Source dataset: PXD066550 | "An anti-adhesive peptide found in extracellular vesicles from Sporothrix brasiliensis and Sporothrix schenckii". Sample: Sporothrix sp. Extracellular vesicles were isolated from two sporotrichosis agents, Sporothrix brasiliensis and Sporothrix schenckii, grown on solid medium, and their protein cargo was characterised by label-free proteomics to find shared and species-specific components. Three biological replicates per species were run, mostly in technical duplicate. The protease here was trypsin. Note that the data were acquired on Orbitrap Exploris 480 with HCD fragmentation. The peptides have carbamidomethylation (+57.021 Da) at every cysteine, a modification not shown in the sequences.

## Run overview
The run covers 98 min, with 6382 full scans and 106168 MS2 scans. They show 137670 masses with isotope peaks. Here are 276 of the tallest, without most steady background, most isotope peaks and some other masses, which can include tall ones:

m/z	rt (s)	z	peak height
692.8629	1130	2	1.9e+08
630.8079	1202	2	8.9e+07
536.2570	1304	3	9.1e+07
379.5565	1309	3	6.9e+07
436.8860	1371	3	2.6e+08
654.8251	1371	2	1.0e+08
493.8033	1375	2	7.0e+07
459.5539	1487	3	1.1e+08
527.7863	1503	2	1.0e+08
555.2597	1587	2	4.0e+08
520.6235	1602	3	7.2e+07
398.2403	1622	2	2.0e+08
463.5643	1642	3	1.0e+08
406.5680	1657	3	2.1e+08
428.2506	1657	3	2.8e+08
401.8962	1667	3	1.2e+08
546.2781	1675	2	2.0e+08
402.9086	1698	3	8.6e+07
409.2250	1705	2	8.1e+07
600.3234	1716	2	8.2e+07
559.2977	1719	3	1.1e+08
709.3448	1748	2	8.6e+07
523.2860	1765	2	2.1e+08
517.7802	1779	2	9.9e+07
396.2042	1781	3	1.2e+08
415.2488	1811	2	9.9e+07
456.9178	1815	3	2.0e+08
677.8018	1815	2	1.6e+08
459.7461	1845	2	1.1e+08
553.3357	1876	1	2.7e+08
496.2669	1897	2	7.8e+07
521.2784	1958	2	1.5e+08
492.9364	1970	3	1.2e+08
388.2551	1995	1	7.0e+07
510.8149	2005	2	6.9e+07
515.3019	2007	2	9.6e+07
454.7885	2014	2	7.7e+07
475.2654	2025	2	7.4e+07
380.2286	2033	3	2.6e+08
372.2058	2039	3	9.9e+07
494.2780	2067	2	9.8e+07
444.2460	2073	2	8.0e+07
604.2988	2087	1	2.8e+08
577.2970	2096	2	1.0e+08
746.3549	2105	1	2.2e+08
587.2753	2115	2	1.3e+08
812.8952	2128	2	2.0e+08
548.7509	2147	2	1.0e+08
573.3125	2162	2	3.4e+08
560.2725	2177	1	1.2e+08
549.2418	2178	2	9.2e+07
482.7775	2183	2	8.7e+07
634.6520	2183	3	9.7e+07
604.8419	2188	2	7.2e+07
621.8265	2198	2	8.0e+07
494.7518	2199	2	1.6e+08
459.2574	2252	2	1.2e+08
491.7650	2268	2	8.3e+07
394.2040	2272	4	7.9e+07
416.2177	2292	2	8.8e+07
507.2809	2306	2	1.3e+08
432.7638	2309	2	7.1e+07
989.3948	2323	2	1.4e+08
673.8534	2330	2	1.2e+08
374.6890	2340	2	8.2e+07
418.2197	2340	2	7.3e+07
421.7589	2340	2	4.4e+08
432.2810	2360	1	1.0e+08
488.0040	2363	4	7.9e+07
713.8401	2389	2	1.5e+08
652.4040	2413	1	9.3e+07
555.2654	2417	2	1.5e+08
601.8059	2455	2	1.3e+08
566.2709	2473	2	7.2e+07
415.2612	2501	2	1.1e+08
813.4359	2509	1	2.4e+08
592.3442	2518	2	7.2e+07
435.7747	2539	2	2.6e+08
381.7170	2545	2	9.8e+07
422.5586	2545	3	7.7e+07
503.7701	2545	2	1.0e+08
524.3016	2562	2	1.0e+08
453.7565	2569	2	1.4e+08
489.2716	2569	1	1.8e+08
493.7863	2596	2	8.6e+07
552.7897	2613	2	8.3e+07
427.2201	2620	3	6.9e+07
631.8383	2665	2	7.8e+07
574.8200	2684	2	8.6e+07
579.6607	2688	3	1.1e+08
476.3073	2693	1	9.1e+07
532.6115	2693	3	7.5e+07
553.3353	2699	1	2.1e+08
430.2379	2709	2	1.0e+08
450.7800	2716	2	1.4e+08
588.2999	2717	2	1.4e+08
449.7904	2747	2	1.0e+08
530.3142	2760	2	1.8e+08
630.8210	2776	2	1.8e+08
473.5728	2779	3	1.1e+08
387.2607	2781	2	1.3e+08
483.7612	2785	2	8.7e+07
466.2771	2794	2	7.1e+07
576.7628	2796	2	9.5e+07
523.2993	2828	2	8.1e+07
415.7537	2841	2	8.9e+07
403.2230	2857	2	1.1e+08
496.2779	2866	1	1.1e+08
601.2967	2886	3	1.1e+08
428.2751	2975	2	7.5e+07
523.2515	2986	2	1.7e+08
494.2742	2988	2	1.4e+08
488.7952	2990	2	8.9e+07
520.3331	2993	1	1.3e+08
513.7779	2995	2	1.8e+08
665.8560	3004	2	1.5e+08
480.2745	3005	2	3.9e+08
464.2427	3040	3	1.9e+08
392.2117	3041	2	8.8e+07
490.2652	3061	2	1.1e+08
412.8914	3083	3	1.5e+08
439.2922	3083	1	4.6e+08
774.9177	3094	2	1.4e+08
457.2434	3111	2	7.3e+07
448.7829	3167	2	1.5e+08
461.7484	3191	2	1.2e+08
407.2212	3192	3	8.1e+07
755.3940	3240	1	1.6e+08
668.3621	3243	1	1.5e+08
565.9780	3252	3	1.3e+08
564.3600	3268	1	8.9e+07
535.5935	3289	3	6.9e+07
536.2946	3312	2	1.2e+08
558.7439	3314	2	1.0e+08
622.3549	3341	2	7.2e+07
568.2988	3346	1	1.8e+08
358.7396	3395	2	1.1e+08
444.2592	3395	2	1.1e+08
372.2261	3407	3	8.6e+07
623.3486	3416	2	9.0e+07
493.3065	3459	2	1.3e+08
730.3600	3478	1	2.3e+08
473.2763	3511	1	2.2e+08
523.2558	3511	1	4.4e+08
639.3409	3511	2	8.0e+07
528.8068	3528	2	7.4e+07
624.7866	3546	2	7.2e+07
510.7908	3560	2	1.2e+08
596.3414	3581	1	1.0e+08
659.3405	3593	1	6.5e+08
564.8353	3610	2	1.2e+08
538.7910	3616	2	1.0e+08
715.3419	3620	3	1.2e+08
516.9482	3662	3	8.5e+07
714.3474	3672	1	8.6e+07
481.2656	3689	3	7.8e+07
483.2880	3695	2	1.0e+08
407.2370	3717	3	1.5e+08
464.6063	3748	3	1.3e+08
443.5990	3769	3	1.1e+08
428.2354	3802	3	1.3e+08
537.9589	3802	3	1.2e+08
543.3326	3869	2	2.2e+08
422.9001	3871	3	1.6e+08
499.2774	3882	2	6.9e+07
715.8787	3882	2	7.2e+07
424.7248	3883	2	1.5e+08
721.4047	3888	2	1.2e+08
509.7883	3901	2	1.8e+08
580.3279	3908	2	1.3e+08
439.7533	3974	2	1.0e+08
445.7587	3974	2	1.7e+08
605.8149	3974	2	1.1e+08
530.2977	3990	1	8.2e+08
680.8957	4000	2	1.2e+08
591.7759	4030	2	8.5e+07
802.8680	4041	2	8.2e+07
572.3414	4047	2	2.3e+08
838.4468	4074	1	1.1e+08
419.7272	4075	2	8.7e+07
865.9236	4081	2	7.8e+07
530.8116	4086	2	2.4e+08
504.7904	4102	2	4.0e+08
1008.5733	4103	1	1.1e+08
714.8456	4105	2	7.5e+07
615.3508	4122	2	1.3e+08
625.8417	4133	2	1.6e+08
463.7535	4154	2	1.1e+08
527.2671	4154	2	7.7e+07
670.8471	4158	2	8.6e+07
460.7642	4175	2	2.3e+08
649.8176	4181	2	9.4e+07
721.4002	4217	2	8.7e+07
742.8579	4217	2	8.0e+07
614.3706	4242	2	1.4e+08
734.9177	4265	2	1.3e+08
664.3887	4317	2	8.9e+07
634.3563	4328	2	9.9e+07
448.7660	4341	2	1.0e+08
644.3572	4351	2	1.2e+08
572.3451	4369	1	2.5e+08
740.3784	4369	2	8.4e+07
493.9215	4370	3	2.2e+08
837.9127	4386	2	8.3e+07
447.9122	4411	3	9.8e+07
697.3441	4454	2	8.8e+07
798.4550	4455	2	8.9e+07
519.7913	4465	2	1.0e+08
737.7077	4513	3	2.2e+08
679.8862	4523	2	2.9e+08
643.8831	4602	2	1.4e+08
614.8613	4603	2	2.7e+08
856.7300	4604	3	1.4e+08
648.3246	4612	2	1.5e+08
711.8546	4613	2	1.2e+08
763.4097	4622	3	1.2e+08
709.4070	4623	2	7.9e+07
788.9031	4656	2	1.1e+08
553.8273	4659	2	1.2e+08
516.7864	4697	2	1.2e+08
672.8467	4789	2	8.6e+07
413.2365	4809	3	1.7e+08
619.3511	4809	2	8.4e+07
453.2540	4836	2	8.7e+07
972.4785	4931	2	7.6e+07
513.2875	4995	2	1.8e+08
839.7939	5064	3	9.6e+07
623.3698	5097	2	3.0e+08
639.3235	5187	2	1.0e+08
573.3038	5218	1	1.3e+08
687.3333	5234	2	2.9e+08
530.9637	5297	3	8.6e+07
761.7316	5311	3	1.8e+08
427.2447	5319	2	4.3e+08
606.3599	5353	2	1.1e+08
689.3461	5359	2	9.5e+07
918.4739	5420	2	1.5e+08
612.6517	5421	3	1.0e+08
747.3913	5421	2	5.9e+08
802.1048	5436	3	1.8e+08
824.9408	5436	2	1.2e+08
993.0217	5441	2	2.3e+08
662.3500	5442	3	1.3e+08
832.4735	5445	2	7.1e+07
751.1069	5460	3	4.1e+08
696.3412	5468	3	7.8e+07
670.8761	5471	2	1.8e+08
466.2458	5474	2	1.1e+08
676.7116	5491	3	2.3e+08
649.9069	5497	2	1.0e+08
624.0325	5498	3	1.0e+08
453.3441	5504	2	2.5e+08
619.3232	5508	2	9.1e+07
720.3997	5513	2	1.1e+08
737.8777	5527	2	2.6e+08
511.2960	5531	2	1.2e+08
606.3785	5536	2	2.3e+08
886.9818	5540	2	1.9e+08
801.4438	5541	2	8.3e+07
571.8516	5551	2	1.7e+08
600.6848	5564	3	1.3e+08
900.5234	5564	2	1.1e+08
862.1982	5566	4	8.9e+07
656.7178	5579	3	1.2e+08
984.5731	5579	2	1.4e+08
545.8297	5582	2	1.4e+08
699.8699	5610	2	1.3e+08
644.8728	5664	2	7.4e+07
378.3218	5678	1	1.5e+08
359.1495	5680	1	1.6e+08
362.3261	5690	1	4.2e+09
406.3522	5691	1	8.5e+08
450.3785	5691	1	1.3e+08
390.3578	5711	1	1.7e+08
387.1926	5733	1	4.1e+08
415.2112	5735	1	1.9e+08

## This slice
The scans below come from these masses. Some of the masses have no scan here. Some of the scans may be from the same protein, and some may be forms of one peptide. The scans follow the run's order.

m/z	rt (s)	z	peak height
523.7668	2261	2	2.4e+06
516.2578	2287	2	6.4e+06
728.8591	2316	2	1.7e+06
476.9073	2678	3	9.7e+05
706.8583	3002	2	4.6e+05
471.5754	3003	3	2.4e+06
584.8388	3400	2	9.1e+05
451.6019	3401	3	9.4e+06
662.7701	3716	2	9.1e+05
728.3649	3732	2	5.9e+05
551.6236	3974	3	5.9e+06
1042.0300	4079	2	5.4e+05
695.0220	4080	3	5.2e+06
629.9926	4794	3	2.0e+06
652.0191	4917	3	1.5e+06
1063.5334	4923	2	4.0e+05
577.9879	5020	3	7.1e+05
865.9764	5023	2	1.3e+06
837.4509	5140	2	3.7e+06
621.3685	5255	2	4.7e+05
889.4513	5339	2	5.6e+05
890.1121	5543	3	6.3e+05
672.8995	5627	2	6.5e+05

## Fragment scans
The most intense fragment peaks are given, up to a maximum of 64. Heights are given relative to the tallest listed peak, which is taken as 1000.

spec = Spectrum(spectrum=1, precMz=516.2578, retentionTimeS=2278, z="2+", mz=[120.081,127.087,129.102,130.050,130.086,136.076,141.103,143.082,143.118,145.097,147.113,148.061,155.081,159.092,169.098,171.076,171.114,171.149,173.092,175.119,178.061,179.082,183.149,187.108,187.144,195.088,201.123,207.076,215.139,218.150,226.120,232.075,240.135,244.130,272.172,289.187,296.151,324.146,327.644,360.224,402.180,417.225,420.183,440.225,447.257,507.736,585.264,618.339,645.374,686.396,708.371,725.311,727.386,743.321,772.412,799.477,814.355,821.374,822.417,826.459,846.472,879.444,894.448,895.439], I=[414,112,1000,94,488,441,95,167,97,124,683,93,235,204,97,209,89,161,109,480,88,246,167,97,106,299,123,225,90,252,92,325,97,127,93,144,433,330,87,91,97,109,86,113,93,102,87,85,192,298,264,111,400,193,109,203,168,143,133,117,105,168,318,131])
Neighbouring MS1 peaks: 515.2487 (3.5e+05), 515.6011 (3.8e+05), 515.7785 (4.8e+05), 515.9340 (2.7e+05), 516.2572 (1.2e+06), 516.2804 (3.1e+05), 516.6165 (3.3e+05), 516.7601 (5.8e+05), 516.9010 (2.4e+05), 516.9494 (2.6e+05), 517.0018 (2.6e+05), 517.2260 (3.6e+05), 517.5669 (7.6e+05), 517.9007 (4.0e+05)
Ion assignments: 147.113 -> y1 +K | 218.150 -> y2 +A | 289.187 -> y3 +A | 360.224 -> y4 +A | 447.257 -> y5 +S | 708.371 -> y7 +NF | 894.448 -> y8 +W | 324.146 -> b2 +HW | 585.264 -> b4 +NF | 743.321 -> b6 +SA | 814.355 -> b7 +A | 129.102 -> y1-H2O | 130.086 -> y1-NH3 | 201.123 -> y2-NH3 | 420.183 -> b3-H2O | 327.644 -> b5-H2O^2+ | 725.311 -> b6-H2O | 296.151 -> a2 | 120.081 -> immonium F | 159.092 -> immonium W
Proposed peptides: {"HWNFSAAAK": "confident"}

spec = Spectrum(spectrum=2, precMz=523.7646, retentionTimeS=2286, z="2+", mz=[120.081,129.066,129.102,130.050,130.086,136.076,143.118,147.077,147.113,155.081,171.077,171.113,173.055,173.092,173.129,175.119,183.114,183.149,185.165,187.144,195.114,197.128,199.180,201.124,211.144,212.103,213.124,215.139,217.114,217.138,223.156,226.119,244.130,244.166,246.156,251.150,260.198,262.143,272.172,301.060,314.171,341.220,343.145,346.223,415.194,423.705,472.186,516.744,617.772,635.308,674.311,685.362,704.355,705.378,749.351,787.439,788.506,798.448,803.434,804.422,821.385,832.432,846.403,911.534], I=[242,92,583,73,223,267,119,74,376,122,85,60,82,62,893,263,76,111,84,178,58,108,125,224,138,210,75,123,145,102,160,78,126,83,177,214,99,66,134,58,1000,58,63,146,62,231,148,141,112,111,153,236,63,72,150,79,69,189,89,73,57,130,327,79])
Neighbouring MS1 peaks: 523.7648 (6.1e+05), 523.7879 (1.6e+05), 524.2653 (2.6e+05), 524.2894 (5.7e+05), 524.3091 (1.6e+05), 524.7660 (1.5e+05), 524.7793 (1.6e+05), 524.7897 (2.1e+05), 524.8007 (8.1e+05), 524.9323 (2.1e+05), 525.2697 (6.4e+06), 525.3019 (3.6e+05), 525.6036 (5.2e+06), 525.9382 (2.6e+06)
Ion assignments: 147.113 -> y1 +K | 262.143 -> y2 +D | 635.308 -> y5 +MEI | 749.351 -> y6 +N | 846.403 -> y7 +P | 423.705 -> y7^2+ | 201.124 -> b2 +TV | 129.102 -> y1-H2O | 130.086 -> y1-NH3 | 244.130 -> y2-H2O | 415.194 -> y7-NH3^2+ | 183.114 -> b2-H2O | 173.129 -> a2 | 343.145 -> PNM internal | 472.186 -> PNME internal
Proposed peptides: {"TVPNMEIDK": "confident"}

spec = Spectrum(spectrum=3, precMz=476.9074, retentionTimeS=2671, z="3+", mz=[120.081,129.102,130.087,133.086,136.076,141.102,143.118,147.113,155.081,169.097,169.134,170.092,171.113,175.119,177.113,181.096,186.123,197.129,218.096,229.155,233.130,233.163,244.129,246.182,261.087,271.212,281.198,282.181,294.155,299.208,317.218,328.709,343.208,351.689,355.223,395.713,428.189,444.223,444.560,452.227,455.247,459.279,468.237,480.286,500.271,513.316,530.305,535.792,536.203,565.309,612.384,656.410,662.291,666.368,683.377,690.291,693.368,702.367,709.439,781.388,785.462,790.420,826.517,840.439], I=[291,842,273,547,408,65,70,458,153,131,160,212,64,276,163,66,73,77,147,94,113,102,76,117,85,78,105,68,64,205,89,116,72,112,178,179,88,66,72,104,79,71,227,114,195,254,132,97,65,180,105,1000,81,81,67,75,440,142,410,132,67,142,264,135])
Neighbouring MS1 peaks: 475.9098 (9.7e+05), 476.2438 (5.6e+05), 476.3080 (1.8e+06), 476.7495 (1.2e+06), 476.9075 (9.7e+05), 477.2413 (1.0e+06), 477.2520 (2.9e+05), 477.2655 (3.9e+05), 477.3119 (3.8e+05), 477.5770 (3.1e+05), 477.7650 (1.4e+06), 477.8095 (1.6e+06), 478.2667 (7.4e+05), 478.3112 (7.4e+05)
Ion assignments: 175.119 -> y1 +R | 452.227 -> y3 +NY | 565.309 -> y4 +L | 702.367 -> y5 +H | 351.689 -> y5^2+ | 500.271 -> y8^2+ +PTV | 535.792 -> y9^2+ +A | 136.076 -> immonium Y
Proposed peptides: {"NPM[Oxidation]APTVHLNYR": "probable"}

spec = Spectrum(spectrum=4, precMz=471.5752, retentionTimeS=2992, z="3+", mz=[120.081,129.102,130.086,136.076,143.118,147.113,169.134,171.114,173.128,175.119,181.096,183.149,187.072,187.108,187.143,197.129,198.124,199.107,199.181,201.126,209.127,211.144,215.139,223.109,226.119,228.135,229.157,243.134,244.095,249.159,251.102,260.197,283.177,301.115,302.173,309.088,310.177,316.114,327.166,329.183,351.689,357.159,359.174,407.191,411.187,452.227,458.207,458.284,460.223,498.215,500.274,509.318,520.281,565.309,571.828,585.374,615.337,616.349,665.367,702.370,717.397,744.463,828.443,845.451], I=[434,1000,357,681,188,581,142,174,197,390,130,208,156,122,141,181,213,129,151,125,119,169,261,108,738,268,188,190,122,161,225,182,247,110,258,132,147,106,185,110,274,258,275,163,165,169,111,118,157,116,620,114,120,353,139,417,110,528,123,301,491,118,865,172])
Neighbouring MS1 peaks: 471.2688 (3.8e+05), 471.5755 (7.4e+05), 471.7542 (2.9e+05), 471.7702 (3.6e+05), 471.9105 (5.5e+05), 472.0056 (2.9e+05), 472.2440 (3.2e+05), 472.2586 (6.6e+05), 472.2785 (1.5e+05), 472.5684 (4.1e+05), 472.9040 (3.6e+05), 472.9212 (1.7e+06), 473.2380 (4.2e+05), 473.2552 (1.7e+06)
Compared with scan 3, the neutral mass is about 16.00 Da lighter. Recurring here: scan 3's y1, y3, y4, y5, y5^2+ and y8^2+.
Ion assignments: 175.119 -> y1 +R | 452.227 -> y3 +NY | 565.309 -> y4 +L | 702.370 -> y5 +H | 351.689 -> y5^2+ | 500.274 -> y8^2+ +PTV | 136.076 -> immonium Y
Proposed peptides: {"NPMAPTVHLNYR": "probable"}

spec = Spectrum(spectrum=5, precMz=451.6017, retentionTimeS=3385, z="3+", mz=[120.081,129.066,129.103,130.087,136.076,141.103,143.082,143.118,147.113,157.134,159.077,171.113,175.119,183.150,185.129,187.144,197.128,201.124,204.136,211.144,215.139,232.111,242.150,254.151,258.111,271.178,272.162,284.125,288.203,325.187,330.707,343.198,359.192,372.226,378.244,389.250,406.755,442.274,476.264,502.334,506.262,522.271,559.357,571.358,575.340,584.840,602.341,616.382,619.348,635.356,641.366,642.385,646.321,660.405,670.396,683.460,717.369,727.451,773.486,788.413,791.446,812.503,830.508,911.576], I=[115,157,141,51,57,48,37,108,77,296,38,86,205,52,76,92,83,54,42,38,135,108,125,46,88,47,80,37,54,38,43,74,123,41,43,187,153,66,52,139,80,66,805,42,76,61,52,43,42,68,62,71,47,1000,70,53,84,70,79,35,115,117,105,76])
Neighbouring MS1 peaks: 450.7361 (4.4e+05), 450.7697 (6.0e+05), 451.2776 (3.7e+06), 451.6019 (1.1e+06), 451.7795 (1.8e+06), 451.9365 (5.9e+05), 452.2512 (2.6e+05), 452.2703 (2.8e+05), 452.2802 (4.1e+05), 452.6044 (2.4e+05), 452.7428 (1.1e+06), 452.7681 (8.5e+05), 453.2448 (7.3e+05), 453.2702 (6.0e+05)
Ion assignments: 147.113 -> y1 +K | 204.136 -> y2 +G | 683.460 -> y6 | 812.503 -> y7 +E | 406.755 -> y7^2+ | 911.576 -> y8 +V | 584.840 -> y11^2+ +GAE | 185.129 -> b2 +AI | 242.150 -> b3 +G | 575.340 -> b11^2+ | 129.103 -> y1-H2O | 130.087 -> y1-NH3 | 157.134 -> a2
Proposed peptides: {"AIGAEVELRPLGK": "likely", "ALGAEVELRPLGK": "unlikely"}
Leucine and isoleucine cannot be told apart here.

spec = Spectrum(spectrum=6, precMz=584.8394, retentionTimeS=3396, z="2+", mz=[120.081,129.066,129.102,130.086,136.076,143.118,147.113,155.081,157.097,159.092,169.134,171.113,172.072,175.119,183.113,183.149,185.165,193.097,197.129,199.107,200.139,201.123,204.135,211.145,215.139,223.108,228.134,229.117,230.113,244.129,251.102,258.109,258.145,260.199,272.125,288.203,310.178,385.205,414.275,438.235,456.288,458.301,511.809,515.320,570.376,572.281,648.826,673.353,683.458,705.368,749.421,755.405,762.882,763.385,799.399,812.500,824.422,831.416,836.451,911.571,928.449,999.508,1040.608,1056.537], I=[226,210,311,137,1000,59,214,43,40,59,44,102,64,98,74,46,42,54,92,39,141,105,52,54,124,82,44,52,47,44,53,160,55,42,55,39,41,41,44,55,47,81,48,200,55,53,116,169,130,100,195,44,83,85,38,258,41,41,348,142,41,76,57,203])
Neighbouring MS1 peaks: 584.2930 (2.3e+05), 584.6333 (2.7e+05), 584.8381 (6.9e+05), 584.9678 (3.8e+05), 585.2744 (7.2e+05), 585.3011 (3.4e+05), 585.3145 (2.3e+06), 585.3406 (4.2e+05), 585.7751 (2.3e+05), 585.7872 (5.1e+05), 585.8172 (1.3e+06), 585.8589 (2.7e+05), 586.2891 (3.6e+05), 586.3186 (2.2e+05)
Ion assignments: 147.113 -> y1 +K | 204.135 -> y2 +G | 414.275 -> y4 +PL | 570.376 -> y5 +R | 683.458 -> y6 +L | 812.500 -> y7 +E | 911.571 -> y8 +V | 456.288 -> y8^2+ | 1040.608 -> y9 +E | 129.066 -> b2 +GA | 258.109 -> b3 +E | 755.405 -> b7 | 129.102 -> y1-H2O | 130.086 -> y1-NH3 | 511.809 -> y9-H2O^2+ | 230.113 -> a3
Proposed peptides: {"GAEVELRPLGK": "confident"}

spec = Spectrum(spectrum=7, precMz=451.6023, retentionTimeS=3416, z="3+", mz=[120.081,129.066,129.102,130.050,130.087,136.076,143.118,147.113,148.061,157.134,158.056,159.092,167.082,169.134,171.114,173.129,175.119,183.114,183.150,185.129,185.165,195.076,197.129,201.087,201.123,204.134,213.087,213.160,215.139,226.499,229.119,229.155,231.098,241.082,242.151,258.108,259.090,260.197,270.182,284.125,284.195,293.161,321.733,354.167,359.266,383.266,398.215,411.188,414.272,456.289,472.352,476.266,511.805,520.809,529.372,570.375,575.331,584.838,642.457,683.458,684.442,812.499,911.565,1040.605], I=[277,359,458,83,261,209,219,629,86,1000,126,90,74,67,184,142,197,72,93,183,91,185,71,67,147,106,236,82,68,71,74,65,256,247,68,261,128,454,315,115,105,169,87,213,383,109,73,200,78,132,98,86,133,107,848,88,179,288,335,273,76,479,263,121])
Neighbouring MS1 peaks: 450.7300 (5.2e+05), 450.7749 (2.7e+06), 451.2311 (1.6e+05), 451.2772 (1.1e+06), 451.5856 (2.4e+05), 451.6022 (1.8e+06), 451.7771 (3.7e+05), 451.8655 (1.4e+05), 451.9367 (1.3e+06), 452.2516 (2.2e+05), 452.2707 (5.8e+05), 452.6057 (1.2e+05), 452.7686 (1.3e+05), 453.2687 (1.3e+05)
Relative to scan 6, this peptide measures about 184.12 Da heavier. The two peak together, so the shorter may have broken off the longer in the ion source. The peaks in common include that scan's y2, y4, y5, y6, y7, y8, y8^2+ and y9.
Ion assignments: 147.113 -> y1 +K | 204.134 -> y2 +G | 414.272 -> y4 +PL | 570.375 -> y5 +R | 683.458 -> y6 +L | 812.499 -> y7 +E | 911.565 -> y8 +V | 456.289 -> y8^2+ | 1040.605 -> y9 +E | 520.809 -> y9^2+ | 584.838 -> y11^2+ +GA | 185.129 -> b2 +AI | 242.151 -> b3 +G | 575.331 -> b11^2+ | 129.102 -> y1-H2O | 130.087 -> y1-NH3 | 511.805 -> y9-H2O^2+ | 157.134 -> a2 | 258.108 -> GAE internal
Proposed peptides: {"AIGAEVELRPLGK": "likely", "ALGAEVELRPLGK": "unlikely"}
Leucine and isoleucine cannot be told apart here.

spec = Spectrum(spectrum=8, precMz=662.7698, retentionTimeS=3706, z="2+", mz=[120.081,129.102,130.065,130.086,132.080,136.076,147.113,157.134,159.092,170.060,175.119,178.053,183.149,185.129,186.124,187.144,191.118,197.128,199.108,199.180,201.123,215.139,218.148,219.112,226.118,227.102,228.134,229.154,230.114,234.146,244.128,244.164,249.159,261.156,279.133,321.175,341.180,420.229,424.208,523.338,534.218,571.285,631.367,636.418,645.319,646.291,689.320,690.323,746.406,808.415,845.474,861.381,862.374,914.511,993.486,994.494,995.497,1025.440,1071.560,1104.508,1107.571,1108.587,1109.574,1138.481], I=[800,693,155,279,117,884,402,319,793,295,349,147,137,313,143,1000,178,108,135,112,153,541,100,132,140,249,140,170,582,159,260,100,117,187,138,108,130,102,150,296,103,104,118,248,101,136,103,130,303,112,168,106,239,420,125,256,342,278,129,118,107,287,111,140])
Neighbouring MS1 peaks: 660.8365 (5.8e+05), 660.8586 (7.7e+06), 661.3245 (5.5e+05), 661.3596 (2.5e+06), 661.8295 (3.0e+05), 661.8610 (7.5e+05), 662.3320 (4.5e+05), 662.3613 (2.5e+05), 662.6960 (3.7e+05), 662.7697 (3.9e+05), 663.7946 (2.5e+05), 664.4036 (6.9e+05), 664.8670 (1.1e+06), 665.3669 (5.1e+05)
Ion assignments: 147.113 -> y1 +K | 261.156 -> y2 +N | 571.285 -> y4 +FY | 129.102 -> y1-H2O | 130.086 -> y1-NH3 | 244.128 -> y2-NH3 | 120.081 -> immonium F | 136.076 -> immonium Y | 159.092 -> immonium W
Proposed peptides: {"WCDEYFYNK": "probable"}

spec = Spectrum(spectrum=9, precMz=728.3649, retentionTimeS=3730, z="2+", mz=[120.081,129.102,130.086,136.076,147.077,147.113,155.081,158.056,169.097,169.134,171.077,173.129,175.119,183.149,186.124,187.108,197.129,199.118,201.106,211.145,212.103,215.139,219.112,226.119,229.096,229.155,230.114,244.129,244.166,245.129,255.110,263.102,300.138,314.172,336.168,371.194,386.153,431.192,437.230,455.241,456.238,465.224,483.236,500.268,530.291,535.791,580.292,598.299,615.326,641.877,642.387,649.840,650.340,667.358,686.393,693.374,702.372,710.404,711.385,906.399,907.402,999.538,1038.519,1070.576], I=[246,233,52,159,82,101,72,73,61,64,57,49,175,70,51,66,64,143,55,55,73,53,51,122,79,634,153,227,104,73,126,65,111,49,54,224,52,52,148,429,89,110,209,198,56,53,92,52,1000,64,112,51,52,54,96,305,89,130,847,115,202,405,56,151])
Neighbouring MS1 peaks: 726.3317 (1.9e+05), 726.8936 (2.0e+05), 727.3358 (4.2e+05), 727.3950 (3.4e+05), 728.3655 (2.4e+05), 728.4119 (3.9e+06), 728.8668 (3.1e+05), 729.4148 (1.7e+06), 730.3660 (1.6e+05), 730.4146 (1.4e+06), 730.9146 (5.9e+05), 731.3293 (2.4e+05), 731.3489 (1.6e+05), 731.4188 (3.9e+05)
Against scan 4, the neutral mass is about 43.01 Da heavier. Shared peaks include scan 4's y1, y5 and y8^2+.
Ion assignments: 175.119 -> y1 +R | 702.372 -> y5 | 999.538 -> y8 +PTV | 500.268 -> y8^2+ | 1070.576 -> y9 +A | 535.791 -> y9^2+ | 649.840 -> y11^2+ +PM | 158.056 -> b1 +[Carbamyl]-N | 255.110 -> b2 +P | 386.153 -> b3 +M | 136.076 -> immonium Y | 650.340 -> y11^2+ 13C
Proposed peptides: {"[Carbamyl]-NPMAPTVHLNYR": "likely"}

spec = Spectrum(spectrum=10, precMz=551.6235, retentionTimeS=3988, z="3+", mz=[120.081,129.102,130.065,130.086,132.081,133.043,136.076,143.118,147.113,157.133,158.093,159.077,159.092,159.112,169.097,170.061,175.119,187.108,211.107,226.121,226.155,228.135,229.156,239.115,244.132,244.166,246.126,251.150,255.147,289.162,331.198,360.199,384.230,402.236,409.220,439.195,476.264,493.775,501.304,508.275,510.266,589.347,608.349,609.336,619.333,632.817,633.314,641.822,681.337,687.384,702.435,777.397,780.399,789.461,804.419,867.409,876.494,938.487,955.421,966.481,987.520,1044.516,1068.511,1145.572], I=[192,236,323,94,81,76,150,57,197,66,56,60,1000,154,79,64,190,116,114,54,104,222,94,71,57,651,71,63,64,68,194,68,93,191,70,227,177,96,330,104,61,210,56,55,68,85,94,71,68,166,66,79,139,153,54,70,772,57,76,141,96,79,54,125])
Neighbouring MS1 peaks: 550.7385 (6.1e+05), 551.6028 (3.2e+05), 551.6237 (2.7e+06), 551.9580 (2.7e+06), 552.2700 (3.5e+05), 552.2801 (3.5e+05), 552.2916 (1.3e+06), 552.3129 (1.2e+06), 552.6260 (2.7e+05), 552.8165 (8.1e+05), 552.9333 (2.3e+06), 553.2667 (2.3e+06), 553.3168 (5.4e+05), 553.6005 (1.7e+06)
Ion assignments: 147.113 -> y1 +K | 244.166 -> y2 +P | 331.198 -> y3 +S | 402.236 -> y4 +A | 501.304 -> y5 +V | 687.384 -> y6 +W | 1145.572 -> y10 | 641.822 -> y11^2+ +H | 777.397 -> y14^2+ +SAL | 187.108 -> b2 +VS | 609.336 -> b6 | 780.399 -> b8 +GN | 966.481 -> b9 +W | 129.102 -> y1-H2O | 130.086 -> y1-NH3 | 226.155 -> y2-H2O | 632.817 -> y11-H2O^2+ | 633.314 -> y11-NH3^2+ | 169.097 -> b2-H2O | 159.112 -> a2 | 938.487 -> a9 | 159.077 -> SA internal | 239.115 -> HT internal | 251.150 -> LH internal | 409.220 -> SALH internal | 159.092 -> immonium W
Proposed peptides: {"VSALHTGNWWVASPK": "confident"}

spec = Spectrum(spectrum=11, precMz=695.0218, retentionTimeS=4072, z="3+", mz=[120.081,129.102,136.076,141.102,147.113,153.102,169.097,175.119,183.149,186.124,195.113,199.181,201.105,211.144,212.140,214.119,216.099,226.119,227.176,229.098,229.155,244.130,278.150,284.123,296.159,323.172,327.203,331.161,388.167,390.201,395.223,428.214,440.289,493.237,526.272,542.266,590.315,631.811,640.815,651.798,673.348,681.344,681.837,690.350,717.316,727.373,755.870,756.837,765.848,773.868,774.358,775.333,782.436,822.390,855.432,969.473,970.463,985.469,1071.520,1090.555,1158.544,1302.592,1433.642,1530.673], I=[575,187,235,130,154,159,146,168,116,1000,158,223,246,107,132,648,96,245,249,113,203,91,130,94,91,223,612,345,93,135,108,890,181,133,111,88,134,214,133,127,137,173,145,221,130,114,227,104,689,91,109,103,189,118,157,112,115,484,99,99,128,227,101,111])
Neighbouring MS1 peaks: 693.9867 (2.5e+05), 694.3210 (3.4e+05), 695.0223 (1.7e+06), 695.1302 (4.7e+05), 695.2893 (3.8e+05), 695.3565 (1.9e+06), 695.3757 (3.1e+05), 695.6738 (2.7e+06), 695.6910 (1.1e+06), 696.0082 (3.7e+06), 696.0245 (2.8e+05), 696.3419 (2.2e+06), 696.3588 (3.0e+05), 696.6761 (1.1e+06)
Ion assignments: 147.113 -> y1 +K | 390.201 -> y3 +NE | 590.315 -> y5 +SI | 727.373 -> y6 +H | 855.432 -> y8 +GA | 428.214 -> y8^2+ | 970.463 -> y9 +D | 1071.520 -> y10 +T | 1158.544 -> y11 +S | 1302.592 -> y13 +GS | 651.798 -> y13^2+ | 1433.642 -> y14 +M | 717.316 -> y14^2+ | 1530.673 -> y15 +P | 765.848 -> y15^2+ | 822.390 -> y16^2+ +L | 214.119 -> b2 +NV | 327.203 -> b3 +L | 440.289 -> b4 +L | 129.102 -> y1-H2O | 756.837 -> y15-H2O^2+ | 186.124 -> a2 | 183.149 -> LP-CO internal | 199.181 -> LL-CO internal | 211.144 -> LP internal | 227.176 -> LL internal
Proposed peptides: {"NVLLLPMGSSTDGAHSINEK": "confident"}

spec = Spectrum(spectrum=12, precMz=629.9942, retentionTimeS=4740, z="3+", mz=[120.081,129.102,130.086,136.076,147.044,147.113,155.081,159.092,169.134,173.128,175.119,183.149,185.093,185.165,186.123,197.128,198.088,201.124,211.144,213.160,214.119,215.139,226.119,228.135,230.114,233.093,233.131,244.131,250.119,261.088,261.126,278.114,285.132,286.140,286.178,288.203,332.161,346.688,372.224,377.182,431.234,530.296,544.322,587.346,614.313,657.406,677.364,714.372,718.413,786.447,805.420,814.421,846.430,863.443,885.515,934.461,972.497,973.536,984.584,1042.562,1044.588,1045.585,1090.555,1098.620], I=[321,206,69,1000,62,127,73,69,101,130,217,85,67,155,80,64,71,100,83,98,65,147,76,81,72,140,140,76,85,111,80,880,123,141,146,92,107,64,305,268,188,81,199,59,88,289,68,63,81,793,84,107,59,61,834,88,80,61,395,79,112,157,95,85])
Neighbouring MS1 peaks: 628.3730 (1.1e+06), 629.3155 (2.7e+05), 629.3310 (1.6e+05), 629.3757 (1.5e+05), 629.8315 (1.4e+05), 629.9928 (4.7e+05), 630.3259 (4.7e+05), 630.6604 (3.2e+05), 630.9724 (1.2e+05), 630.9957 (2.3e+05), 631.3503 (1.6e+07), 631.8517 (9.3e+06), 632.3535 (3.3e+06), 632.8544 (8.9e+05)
Ion assignments: 147.113 -> y1 +K | 372.224 -> y4 +PGA | 530.296 -> y6 +SA | 677.364 -> y7 +F | 805.420 -> y9 +GA | 934.461 -> y10 +E | 1090.555 -> y12 +GV | 614.313 -> y13^2+ +H | 714.372 -> y15^2+ +SI | 814.421 -> y17^2+ +SL | 261.126 -> b2 +YP | 129.102 -> y1-H2O | 130.086 -> y1-NH3 | 201.124 -> y2-NH3 | 233.131 -> a2 | 226.119 -> APG internal | 286.140 -> GVE internal | 377.182 -> AFSA internal | 120.081 -> immonium F | 136.076 -> immonium Y
Proposed peptides: {"YPSLSIHGVEGAFSAPGAK": "confident"}

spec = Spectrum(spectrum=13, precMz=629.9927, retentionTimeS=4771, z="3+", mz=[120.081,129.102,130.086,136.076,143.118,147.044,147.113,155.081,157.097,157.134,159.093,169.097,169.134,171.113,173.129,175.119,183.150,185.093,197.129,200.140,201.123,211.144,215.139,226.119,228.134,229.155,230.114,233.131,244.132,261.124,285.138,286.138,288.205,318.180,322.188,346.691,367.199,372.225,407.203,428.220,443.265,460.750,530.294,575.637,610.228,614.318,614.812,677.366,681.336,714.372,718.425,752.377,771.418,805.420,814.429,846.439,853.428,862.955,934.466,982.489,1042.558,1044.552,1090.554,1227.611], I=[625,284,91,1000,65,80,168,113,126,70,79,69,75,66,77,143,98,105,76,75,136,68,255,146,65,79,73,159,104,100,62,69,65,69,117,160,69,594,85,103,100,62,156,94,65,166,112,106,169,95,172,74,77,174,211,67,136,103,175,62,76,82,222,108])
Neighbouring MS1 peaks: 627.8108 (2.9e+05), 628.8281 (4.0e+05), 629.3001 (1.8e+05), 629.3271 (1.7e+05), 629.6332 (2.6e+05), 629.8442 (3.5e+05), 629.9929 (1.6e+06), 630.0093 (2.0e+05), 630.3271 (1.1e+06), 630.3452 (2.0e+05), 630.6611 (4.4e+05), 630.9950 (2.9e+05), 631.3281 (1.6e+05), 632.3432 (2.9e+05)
The same precursor as scan 12. Shared peaks include that scan's y6, y7, y9, y10, y12, y13^2+, y15^2+ and y17^2+.
Ion assignments: 147.113 -> y1 +K | 372.225 -> y4 +PGA | 443.265 -> y5 +A | 530.294 -> y6 +S | 677.366 -> y7 +F | 805.420 -> y9 +GA | 934.466 -> y10 +E | 1090.554 -> y12 +GV | 1227.611 -> y13 +H | 614.318 -> y13^2+ | 714.372 -> y15^2+ +SI | 814.429 -> y17^2+ +SL | 862.955 -> y18^2+ +P | 575.637 -> y18^3+ | 261.124 -> b2 +YP | 428.220 -> b8^2+ | 129.102 -> y1-H2O | 130.086 -> y1-NH3 | 200.140 -> y2-H2O | 201.123 -> y2-NH3 | 233.131 -> a2 | 155.081 -> PG internal | 157.097 -> GV internal | 169.097 -> AP internal | 185.093 -> PS internal | 226.119 -> APG internal | 286.138 -> GVE internal | 120.081 -> immonium F | 136.076 -> immonium Y
Proposed peptides: {"YPSLSIHGVEGAFSAPGAK": "confident"}

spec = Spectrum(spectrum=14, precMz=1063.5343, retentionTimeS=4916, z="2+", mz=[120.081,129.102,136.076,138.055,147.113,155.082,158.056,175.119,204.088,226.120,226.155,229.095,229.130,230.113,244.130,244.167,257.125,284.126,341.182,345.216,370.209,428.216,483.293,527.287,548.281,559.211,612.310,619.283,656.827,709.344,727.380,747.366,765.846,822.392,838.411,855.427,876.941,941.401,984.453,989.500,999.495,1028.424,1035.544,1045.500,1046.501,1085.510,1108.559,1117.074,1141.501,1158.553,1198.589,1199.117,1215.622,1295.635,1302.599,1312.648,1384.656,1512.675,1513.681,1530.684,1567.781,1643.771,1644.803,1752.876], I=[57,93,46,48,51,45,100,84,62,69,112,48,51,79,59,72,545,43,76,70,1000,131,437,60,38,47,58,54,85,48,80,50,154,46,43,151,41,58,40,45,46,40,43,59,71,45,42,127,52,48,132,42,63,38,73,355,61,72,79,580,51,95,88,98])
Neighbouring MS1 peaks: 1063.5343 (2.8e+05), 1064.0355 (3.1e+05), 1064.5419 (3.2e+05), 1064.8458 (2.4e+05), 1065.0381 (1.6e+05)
Against scan 11, the neutral mass is about 43.01 Da heavier. Shared peaks include scan 11's y1, y6, y8, y11, y13, y15, y15^2+ and y16^2+. Moved by the same mass: scan 11's b2 to 257.125, b3 to 370.209, b4 to 483.293.
Ion assignments: 147.113 -> y1 +K | 727.380 -> y6 | 855.427 -> y8 +GA | 1158.553 -> y11 +STD | 1302.599 -> y13 +GS | 1530.684 -> y15 +PM | 765.846 -> y15^2+ | 1643.771 -> y16 +L | 822.392 -> y16^2+ | 158.056 -> b1 +[Carbamyl]-N | 257.125 -> b2 +V | 370.209 -> b3 +L | 483.293 -> b4 +L | 129.102 -> y1-H2O | 838.411 -> y8-NH3 | 1141.501 -> y11-NH3 | 1512.675 -> y15-H2O | 1513.681 -> y15-NH3 | 229.130 -> a2
Proposed peptides: {"[Carbamyl]-NVLLLPMGSSTDGAHSINEK": "probable"}

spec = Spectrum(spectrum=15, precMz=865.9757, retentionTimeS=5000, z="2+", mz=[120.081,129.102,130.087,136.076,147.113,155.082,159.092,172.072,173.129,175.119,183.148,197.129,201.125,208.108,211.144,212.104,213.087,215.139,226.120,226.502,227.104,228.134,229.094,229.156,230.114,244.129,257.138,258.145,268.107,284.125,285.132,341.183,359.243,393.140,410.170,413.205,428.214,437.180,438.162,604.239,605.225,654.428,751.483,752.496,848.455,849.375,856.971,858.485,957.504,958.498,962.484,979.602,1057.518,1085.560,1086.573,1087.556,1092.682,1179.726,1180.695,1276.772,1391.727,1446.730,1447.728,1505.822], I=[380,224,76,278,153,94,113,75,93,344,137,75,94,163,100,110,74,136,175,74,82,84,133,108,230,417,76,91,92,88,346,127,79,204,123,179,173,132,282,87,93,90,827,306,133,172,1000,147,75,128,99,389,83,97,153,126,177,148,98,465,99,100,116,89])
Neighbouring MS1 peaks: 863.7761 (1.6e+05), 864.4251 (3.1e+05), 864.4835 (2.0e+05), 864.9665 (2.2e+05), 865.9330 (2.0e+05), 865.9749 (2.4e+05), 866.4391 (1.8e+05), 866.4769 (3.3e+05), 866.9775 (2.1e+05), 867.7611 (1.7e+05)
Ion assignments: 175.119 -> y1 +R | 359.243 -> y3 +LA | 654.428 -> y6 +PVV | 751.483 -> y7 +P | 979.602 -> y9 +DL | 1092.682 -> y10 +L | 1179.726 -> y11 +S | 1276.772 -> y12 +P | 1505.822 -> y14 +DN | 226.120 -> b2 +QP | 208.108 -> b2-H2O | 437.180 -> b4-H2O | 438.162 -> b4-NH3 | 849.375 -> b8-H2O | 856.971 -> precursor-H2O^2+ | 173.129 -> SL-CO internal | 183.148 -> LP-CO internal | 197.129 -> PV internal | 201.125 -> SL internal | 211.144 -> LP internal | 212.104 -> NP internal | 213.087 -> PD internal | 413.205 -> PSLD internal
Proposed peptides: {"QPDNPSLDLPPVVLAR": "confident"}

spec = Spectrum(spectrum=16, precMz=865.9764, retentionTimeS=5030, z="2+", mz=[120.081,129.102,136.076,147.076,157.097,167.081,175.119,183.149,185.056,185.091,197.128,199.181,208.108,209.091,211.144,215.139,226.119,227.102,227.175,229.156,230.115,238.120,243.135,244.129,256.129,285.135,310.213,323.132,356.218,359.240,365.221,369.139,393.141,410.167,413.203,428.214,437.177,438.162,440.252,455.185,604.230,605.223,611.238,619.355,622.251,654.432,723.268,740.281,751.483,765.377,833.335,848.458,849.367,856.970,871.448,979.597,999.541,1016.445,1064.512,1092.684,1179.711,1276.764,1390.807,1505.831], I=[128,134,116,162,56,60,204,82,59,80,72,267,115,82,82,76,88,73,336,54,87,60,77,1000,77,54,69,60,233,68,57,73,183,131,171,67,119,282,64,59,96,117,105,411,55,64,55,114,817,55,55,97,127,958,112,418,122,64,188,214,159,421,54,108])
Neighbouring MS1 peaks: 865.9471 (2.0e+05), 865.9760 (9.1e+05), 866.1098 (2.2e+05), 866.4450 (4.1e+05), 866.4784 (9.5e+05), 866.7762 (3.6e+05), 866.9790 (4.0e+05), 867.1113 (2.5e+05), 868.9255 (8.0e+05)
Same precursor as scan 15. Shared peaks include that scan's y3, y6, y7, y9, y10, y11, y12 and y14.
Ion assignments: 175.119 -> y1 +R | 359.240 -> y3 +LA | 654.432 -> y6 +PVV | 751.483 -> y7 +P | 979.597 -> y9 +DL | 1092.684 -> y10 +L | 1179.711 -> y11 +S | 1276.764 -> y12 +P | 1390.807 -> y13 +N | 1505.831 -> y14 +D | 226.119 -> b2 +QP | 455.185 -> b4 +DN | 208.108 -> b2-H2O | 209.091 -> b2-NH3 | 323.132 -> b3-H2O | 437.177 -> b4-H2O | 438.162 -> b4-NH3 | 622.251 -> b6-NH3 | 849.367 -> b8-H2O | 856.970 -> precursor-H2O^2+ | 157.097 -> PS-CO internal | 167.081 -> PS-H2O internal | 183.149 -> LP-CO internal | 185.091 -> PS internal | 197.128 -> PV internal | 211.144 -> LP internal | 413.203 -> PSLD internal
Proposed peptides: {"QPDNPSLDLPPVVLAR": "confident"}

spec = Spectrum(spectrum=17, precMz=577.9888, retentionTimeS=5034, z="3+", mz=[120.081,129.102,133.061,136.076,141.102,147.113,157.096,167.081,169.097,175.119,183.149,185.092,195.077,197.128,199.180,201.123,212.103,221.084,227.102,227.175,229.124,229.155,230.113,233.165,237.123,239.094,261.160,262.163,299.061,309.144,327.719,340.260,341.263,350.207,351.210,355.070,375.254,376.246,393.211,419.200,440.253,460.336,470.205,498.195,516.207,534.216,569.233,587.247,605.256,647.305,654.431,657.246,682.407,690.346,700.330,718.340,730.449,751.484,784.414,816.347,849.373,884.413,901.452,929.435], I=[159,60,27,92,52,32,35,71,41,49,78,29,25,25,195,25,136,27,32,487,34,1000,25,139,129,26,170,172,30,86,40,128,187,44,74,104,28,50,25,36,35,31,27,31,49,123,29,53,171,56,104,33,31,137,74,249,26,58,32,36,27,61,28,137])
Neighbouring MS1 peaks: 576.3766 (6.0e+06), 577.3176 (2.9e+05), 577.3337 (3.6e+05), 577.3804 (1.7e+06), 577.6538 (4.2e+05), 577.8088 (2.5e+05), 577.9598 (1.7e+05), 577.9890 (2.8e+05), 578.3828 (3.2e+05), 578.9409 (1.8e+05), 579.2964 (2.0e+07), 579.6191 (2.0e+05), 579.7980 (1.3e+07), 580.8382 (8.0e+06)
Ion assignments: 175.119 -> y1 +R | 654.431 -> y6 | 327.719 -> y6^2+ | 751.484 -> y7 +P | 376.246 -> y7^2+ | 849.373 -> b8-H2O
Proposed peptides: {"QPDNPSLDLPPVVLAR via the M+1 peak": "unlikely"}

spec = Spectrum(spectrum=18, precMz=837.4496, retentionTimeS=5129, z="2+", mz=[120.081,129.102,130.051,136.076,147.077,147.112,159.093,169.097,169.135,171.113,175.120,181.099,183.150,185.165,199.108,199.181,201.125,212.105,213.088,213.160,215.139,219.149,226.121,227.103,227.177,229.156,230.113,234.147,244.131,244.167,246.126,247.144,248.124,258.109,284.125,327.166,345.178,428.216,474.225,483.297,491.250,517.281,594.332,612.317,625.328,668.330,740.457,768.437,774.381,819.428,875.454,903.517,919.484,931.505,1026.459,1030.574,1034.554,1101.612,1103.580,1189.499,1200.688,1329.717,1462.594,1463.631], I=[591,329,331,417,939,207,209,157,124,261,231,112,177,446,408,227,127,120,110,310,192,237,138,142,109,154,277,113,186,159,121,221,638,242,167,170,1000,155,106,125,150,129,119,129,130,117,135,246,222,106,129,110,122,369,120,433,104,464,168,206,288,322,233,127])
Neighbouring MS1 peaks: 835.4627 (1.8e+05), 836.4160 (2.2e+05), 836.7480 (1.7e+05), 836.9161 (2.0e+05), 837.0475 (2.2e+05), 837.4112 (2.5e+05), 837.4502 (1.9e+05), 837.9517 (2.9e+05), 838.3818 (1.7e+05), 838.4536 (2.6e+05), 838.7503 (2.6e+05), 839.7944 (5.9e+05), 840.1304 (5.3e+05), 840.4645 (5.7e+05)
Ion assignments: 147.077 -> y1 +Q | 248.124 -> y2 +T | 345.178 -> y3 +P | 474.225 -> y4 +E | 227.177 -> b2 +LL | 768.437 -> b7 | 931.505 -> b8 +Y | 1030.574 -> b9 +V | 1101.612 -> b10 +A | 1200.688 -> b11 +V | 1329.717 -> b12 +E | 130.051 -> y1-NH3 | 230.113 -> y2-H2O | 327.166 -> y3-H2O | 199.181 -> a2 | 171.113 -> LG internal | 181.099 -> PT-H2O internal | 199.108 -> PT internal | 227.103 -> EP internal | 136.076 -> immonium Y
Proposed peptides: {"LLGAYLHYVAVEPTQ": "confident"}

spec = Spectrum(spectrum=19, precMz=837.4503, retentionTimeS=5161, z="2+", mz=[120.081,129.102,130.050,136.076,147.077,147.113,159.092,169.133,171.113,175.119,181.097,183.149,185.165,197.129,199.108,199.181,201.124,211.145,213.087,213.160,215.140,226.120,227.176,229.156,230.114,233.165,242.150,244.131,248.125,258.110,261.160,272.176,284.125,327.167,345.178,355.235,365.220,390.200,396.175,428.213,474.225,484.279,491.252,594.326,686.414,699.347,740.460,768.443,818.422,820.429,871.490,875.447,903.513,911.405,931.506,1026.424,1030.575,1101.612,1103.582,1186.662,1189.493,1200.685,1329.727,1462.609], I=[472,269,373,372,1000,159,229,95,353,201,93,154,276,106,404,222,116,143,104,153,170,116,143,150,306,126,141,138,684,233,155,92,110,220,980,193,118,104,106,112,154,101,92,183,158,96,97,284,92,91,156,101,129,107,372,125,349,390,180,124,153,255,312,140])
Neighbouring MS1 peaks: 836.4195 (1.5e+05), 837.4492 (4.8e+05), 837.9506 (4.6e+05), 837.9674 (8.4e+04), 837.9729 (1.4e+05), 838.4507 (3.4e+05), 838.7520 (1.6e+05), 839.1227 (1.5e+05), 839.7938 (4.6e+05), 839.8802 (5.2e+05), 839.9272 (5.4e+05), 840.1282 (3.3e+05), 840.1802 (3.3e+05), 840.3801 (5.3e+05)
Same precursor as scan 18. Shared peaks include that scan's b9, b10, b11, b12, y1, y2, y3 and y4.
Ion assignments: 147.077 -> y1 +Q | 248.125 -> y2 +T | 345.178 -> y3 +P | 474.225 -> y4 +E | 227.176 -> b2 +LL | 355.235 -> b4 +GA | 768.443 -> b7 +YLH | 931.506 -> b8 +Y | 1030.575 -> b9 +V | 1101.612 -> b10 +A | 1200.685 -> b11 +V | 1329.727 -> b12 +E | 130.050 -> y1-NH3 | 230.114 -> y2-H2O | 327.167 -> y3-H2O | 199.181 -> a2 | 903.513 -> a8 | 171.113 -> LG internal | 181.097 -> PT-H2O internal | 199.108 -> PT internal | 242.150 -> LGA internal | 136.076 -> immonium Y
Proposed peptides: {"LLGAYLHYVAVEPTQ": "confident"}

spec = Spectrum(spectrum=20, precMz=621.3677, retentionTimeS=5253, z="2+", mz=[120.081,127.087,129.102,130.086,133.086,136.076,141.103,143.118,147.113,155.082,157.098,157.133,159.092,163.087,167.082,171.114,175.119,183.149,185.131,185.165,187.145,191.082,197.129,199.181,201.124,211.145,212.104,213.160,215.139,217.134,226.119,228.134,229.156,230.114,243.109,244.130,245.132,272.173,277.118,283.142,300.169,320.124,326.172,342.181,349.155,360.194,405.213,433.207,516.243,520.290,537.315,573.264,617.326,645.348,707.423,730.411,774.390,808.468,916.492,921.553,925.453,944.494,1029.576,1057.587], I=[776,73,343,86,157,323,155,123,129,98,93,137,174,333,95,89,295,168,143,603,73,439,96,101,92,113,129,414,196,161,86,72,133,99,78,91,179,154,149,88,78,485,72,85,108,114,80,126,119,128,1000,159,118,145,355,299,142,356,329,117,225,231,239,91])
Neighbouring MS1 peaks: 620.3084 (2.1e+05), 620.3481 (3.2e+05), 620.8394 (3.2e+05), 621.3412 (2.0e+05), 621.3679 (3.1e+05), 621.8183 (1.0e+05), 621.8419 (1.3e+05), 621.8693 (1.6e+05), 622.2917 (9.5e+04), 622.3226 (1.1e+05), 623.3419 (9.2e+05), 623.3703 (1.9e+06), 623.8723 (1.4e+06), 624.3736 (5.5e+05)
Ion assignments: 147.113 -> y1 +K | 617.326 -> y5 | 730.411 -> y6 +L | 916.492 -> y7 +W | 1029.576 -> y8 +I | 213.160 -> b2 +VI | 129.102 -> y1-H2O | 130.086 -> y1-NH3 | 185.165 -> a2 | 159.092 -> immonium W
Proposed peptides: {"VIIWLNNLEK": "probable"}

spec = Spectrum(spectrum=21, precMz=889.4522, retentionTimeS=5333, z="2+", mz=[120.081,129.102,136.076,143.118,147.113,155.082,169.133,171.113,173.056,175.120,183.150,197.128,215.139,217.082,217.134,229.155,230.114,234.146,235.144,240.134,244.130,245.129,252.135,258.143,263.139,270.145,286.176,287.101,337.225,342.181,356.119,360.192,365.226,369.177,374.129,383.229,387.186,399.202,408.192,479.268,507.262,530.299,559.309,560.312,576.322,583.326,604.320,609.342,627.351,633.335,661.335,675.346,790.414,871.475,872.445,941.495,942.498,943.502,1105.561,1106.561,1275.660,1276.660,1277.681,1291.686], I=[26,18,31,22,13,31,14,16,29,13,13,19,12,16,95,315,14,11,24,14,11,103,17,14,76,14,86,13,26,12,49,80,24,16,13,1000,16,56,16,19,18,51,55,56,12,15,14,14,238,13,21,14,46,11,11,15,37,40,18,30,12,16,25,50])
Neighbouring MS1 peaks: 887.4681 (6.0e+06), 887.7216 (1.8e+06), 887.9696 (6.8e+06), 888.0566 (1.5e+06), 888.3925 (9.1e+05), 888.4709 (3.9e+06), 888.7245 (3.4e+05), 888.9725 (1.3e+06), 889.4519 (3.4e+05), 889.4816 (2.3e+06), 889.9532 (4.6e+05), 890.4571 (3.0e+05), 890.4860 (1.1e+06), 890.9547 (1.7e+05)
Ion assignments: 147.113 -> y1 +K | 1291.686 -> y12 | 173.056 -> b1 +[Carbamyl]-E | 287.101 -> b3 +GG | 374.129 -> b4 +S | 129.102 -> y1-H2O | 356.119 -> b4-H2O | 120.081 -> immonium F
Proposed peptides: {"[Carbamyl]-EGGSIPVTLTFEQATGK": "possible", "GPPPARTGTPRSDEPSR": "unlikely"}
The evidence is split between these peptides.

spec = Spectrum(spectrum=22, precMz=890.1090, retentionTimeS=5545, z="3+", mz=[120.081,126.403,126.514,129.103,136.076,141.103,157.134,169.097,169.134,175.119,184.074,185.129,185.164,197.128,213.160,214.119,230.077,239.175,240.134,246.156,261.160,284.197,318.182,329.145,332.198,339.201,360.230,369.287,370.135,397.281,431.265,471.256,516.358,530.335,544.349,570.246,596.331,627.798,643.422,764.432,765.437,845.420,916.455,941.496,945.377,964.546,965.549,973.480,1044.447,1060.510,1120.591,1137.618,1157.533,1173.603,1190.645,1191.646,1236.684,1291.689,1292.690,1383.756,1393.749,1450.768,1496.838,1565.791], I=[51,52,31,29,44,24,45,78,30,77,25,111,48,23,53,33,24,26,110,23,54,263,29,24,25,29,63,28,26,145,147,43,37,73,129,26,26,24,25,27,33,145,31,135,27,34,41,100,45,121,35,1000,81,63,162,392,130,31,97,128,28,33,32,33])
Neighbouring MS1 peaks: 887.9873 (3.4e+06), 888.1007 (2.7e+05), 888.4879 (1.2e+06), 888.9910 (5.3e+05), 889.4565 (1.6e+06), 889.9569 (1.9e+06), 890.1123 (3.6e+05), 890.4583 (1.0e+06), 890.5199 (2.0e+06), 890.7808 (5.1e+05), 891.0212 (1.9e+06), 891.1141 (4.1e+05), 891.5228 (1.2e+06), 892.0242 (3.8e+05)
Ion assignments: none made
Proposed peptides: no reliable match

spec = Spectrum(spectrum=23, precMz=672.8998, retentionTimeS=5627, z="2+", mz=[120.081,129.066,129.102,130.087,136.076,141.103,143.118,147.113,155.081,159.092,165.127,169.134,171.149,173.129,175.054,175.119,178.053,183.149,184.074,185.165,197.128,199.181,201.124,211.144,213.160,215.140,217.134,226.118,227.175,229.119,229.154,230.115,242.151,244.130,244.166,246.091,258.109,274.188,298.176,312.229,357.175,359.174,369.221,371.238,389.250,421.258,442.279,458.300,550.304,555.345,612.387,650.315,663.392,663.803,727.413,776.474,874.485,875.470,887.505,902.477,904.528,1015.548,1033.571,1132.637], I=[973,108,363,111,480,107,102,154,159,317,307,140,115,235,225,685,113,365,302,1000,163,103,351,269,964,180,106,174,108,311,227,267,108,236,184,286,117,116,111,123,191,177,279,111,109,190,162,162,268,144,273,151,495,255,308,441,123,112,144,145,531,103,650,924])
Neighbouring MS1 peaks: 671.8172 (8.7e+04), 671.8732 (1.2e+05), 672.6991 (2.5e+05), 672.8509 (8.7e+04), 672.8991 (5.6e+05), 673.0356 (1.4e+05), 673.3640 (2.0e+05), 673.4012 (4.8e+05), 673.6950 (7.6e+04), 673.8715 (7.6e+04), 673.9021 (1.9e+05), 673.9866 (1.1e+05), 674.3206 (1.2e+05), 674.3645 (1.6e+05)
Ion assignments: 175.119 -> y1 +R | 274.188 -> y2 +V | 421.258 -> y3 +F | 550.304 -> y4 +E | 663.392 -> y5 +L | 776.474 -> y6 +L | 904.528 -> y7 +Q | 1033.571 -> y8 +E | 1132.637 -> y9 +V | 213.160 -> b2 +LV | 312.229 -> b3 +V | 887.505 -> y7-NH3 | 1015.548 -> y8-H2O | 185.165 -> a2 | 199.181 -> LL-CO internal | 201.124 -> VE-CO internal | 227.175 -> LL internal | 229.119 -> VE internal | 230.115 -> EQ-CO internal | 242.151 -> QL internal | 258.109 -> EQ internal | 120.081 -> immonium F
Proposed peptides: {"LVVEQLLEFVR": "confident"}

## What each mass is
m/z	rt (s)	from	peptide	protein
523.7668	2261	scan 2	TVPNMEIDK	DUG1
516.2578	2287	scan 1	HWNFSAAAK	a variant or close relative of DUG1
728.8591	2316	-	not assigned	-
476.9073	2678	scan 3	NPM[Oxidation]APTVHLNYR	coproporphyrinogen oxidase (A0ABP0CEW6)
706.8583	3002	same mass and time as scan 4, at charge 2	NPMAPTVHLNYR	coproporphyrinogen oxidase (A0ABP0CEW6)
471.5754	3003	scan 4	NPMAPTVHLNYR	coproporphyrinogen oxidase (A0ABP0CEW6)
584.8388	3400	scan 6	GAEVELRPLGK	a variant or close relative of DUG1
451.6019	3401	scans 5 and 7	AIGAEVELRPLGK (I or L uncertain)	a variant or close relative of DUG1
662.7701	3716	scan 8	WCDEYFYNK	coproporphyrinogen oxidase (A0ABP0CEW6)
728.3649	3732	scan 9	[Carbamyl]-NPMAPTVHLNYR (uncertain)	coproporphyrinogen oxidase (A0ABP0CEW6), if the peptide is right
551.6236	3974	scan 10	VSALHTGNWWVASPK	DUG1
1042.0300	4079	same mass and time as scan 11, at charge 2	NVLLLPMGSSTDGAHSINEK	DUG1
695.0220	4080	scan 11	NVLLLPMGSSTDGAHSINEK	DUG1
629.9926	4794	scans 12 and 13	YPSLSIHGVEGAFSAPGAK	DUG1
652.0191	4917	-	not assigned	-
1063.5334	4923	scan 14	[Carbamyl]-NVLLLPMGSSTDGAHSINEK	DUG1
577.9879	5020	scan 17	QPDNPSLDLPPVVLAR via the M+1 peak (only a guess)	DUG1, if the peptide is right
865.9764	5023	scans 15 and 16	QPDNPSLDLPPVVLAR	DUG1
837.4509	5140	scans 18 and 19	LLGAYLHYVAVEPTQ	DUG1
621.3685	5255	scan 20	VIIWLNNLEK	KRE5
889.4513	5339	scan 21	[Carbamyl]-EGGSIPVTLTFEQATGK (only a guess)	DUG1, if the peptide is right
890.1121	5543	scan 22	not assigned	-
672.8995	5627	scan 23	LVVEQLLEFVR	KRE5

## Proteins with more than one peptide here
- Scans 1, 2, 5, 6, 7, 10, 11, 12, 13, 14, 15, 16, 18 and 19: 9 peptides of Cys-Gly metallodipeptidase (DUG1, A0ABP0CGV8, Sporothrix eucalyptigena) or of its close relatives. Scans 17 and 21 may belong here too.
- Scans 3, 4 and 8: 2 peptides of coproporphyrinogen oxidase (HEM13_2, A0ABP0CEW6, Sporothrix eucalyptigena). These scans cover residues 234-245 and 308-316 of its 453 residues. Scan 9 may belong here too.
- Scans 20 and 23: 2 peptides of Killer toxin resistant protein (KRE5, A0ABP0B8S0, Sporothrix eucalyptigena). These scans cover residues 432-441 and 488-498 of its 1522 residues.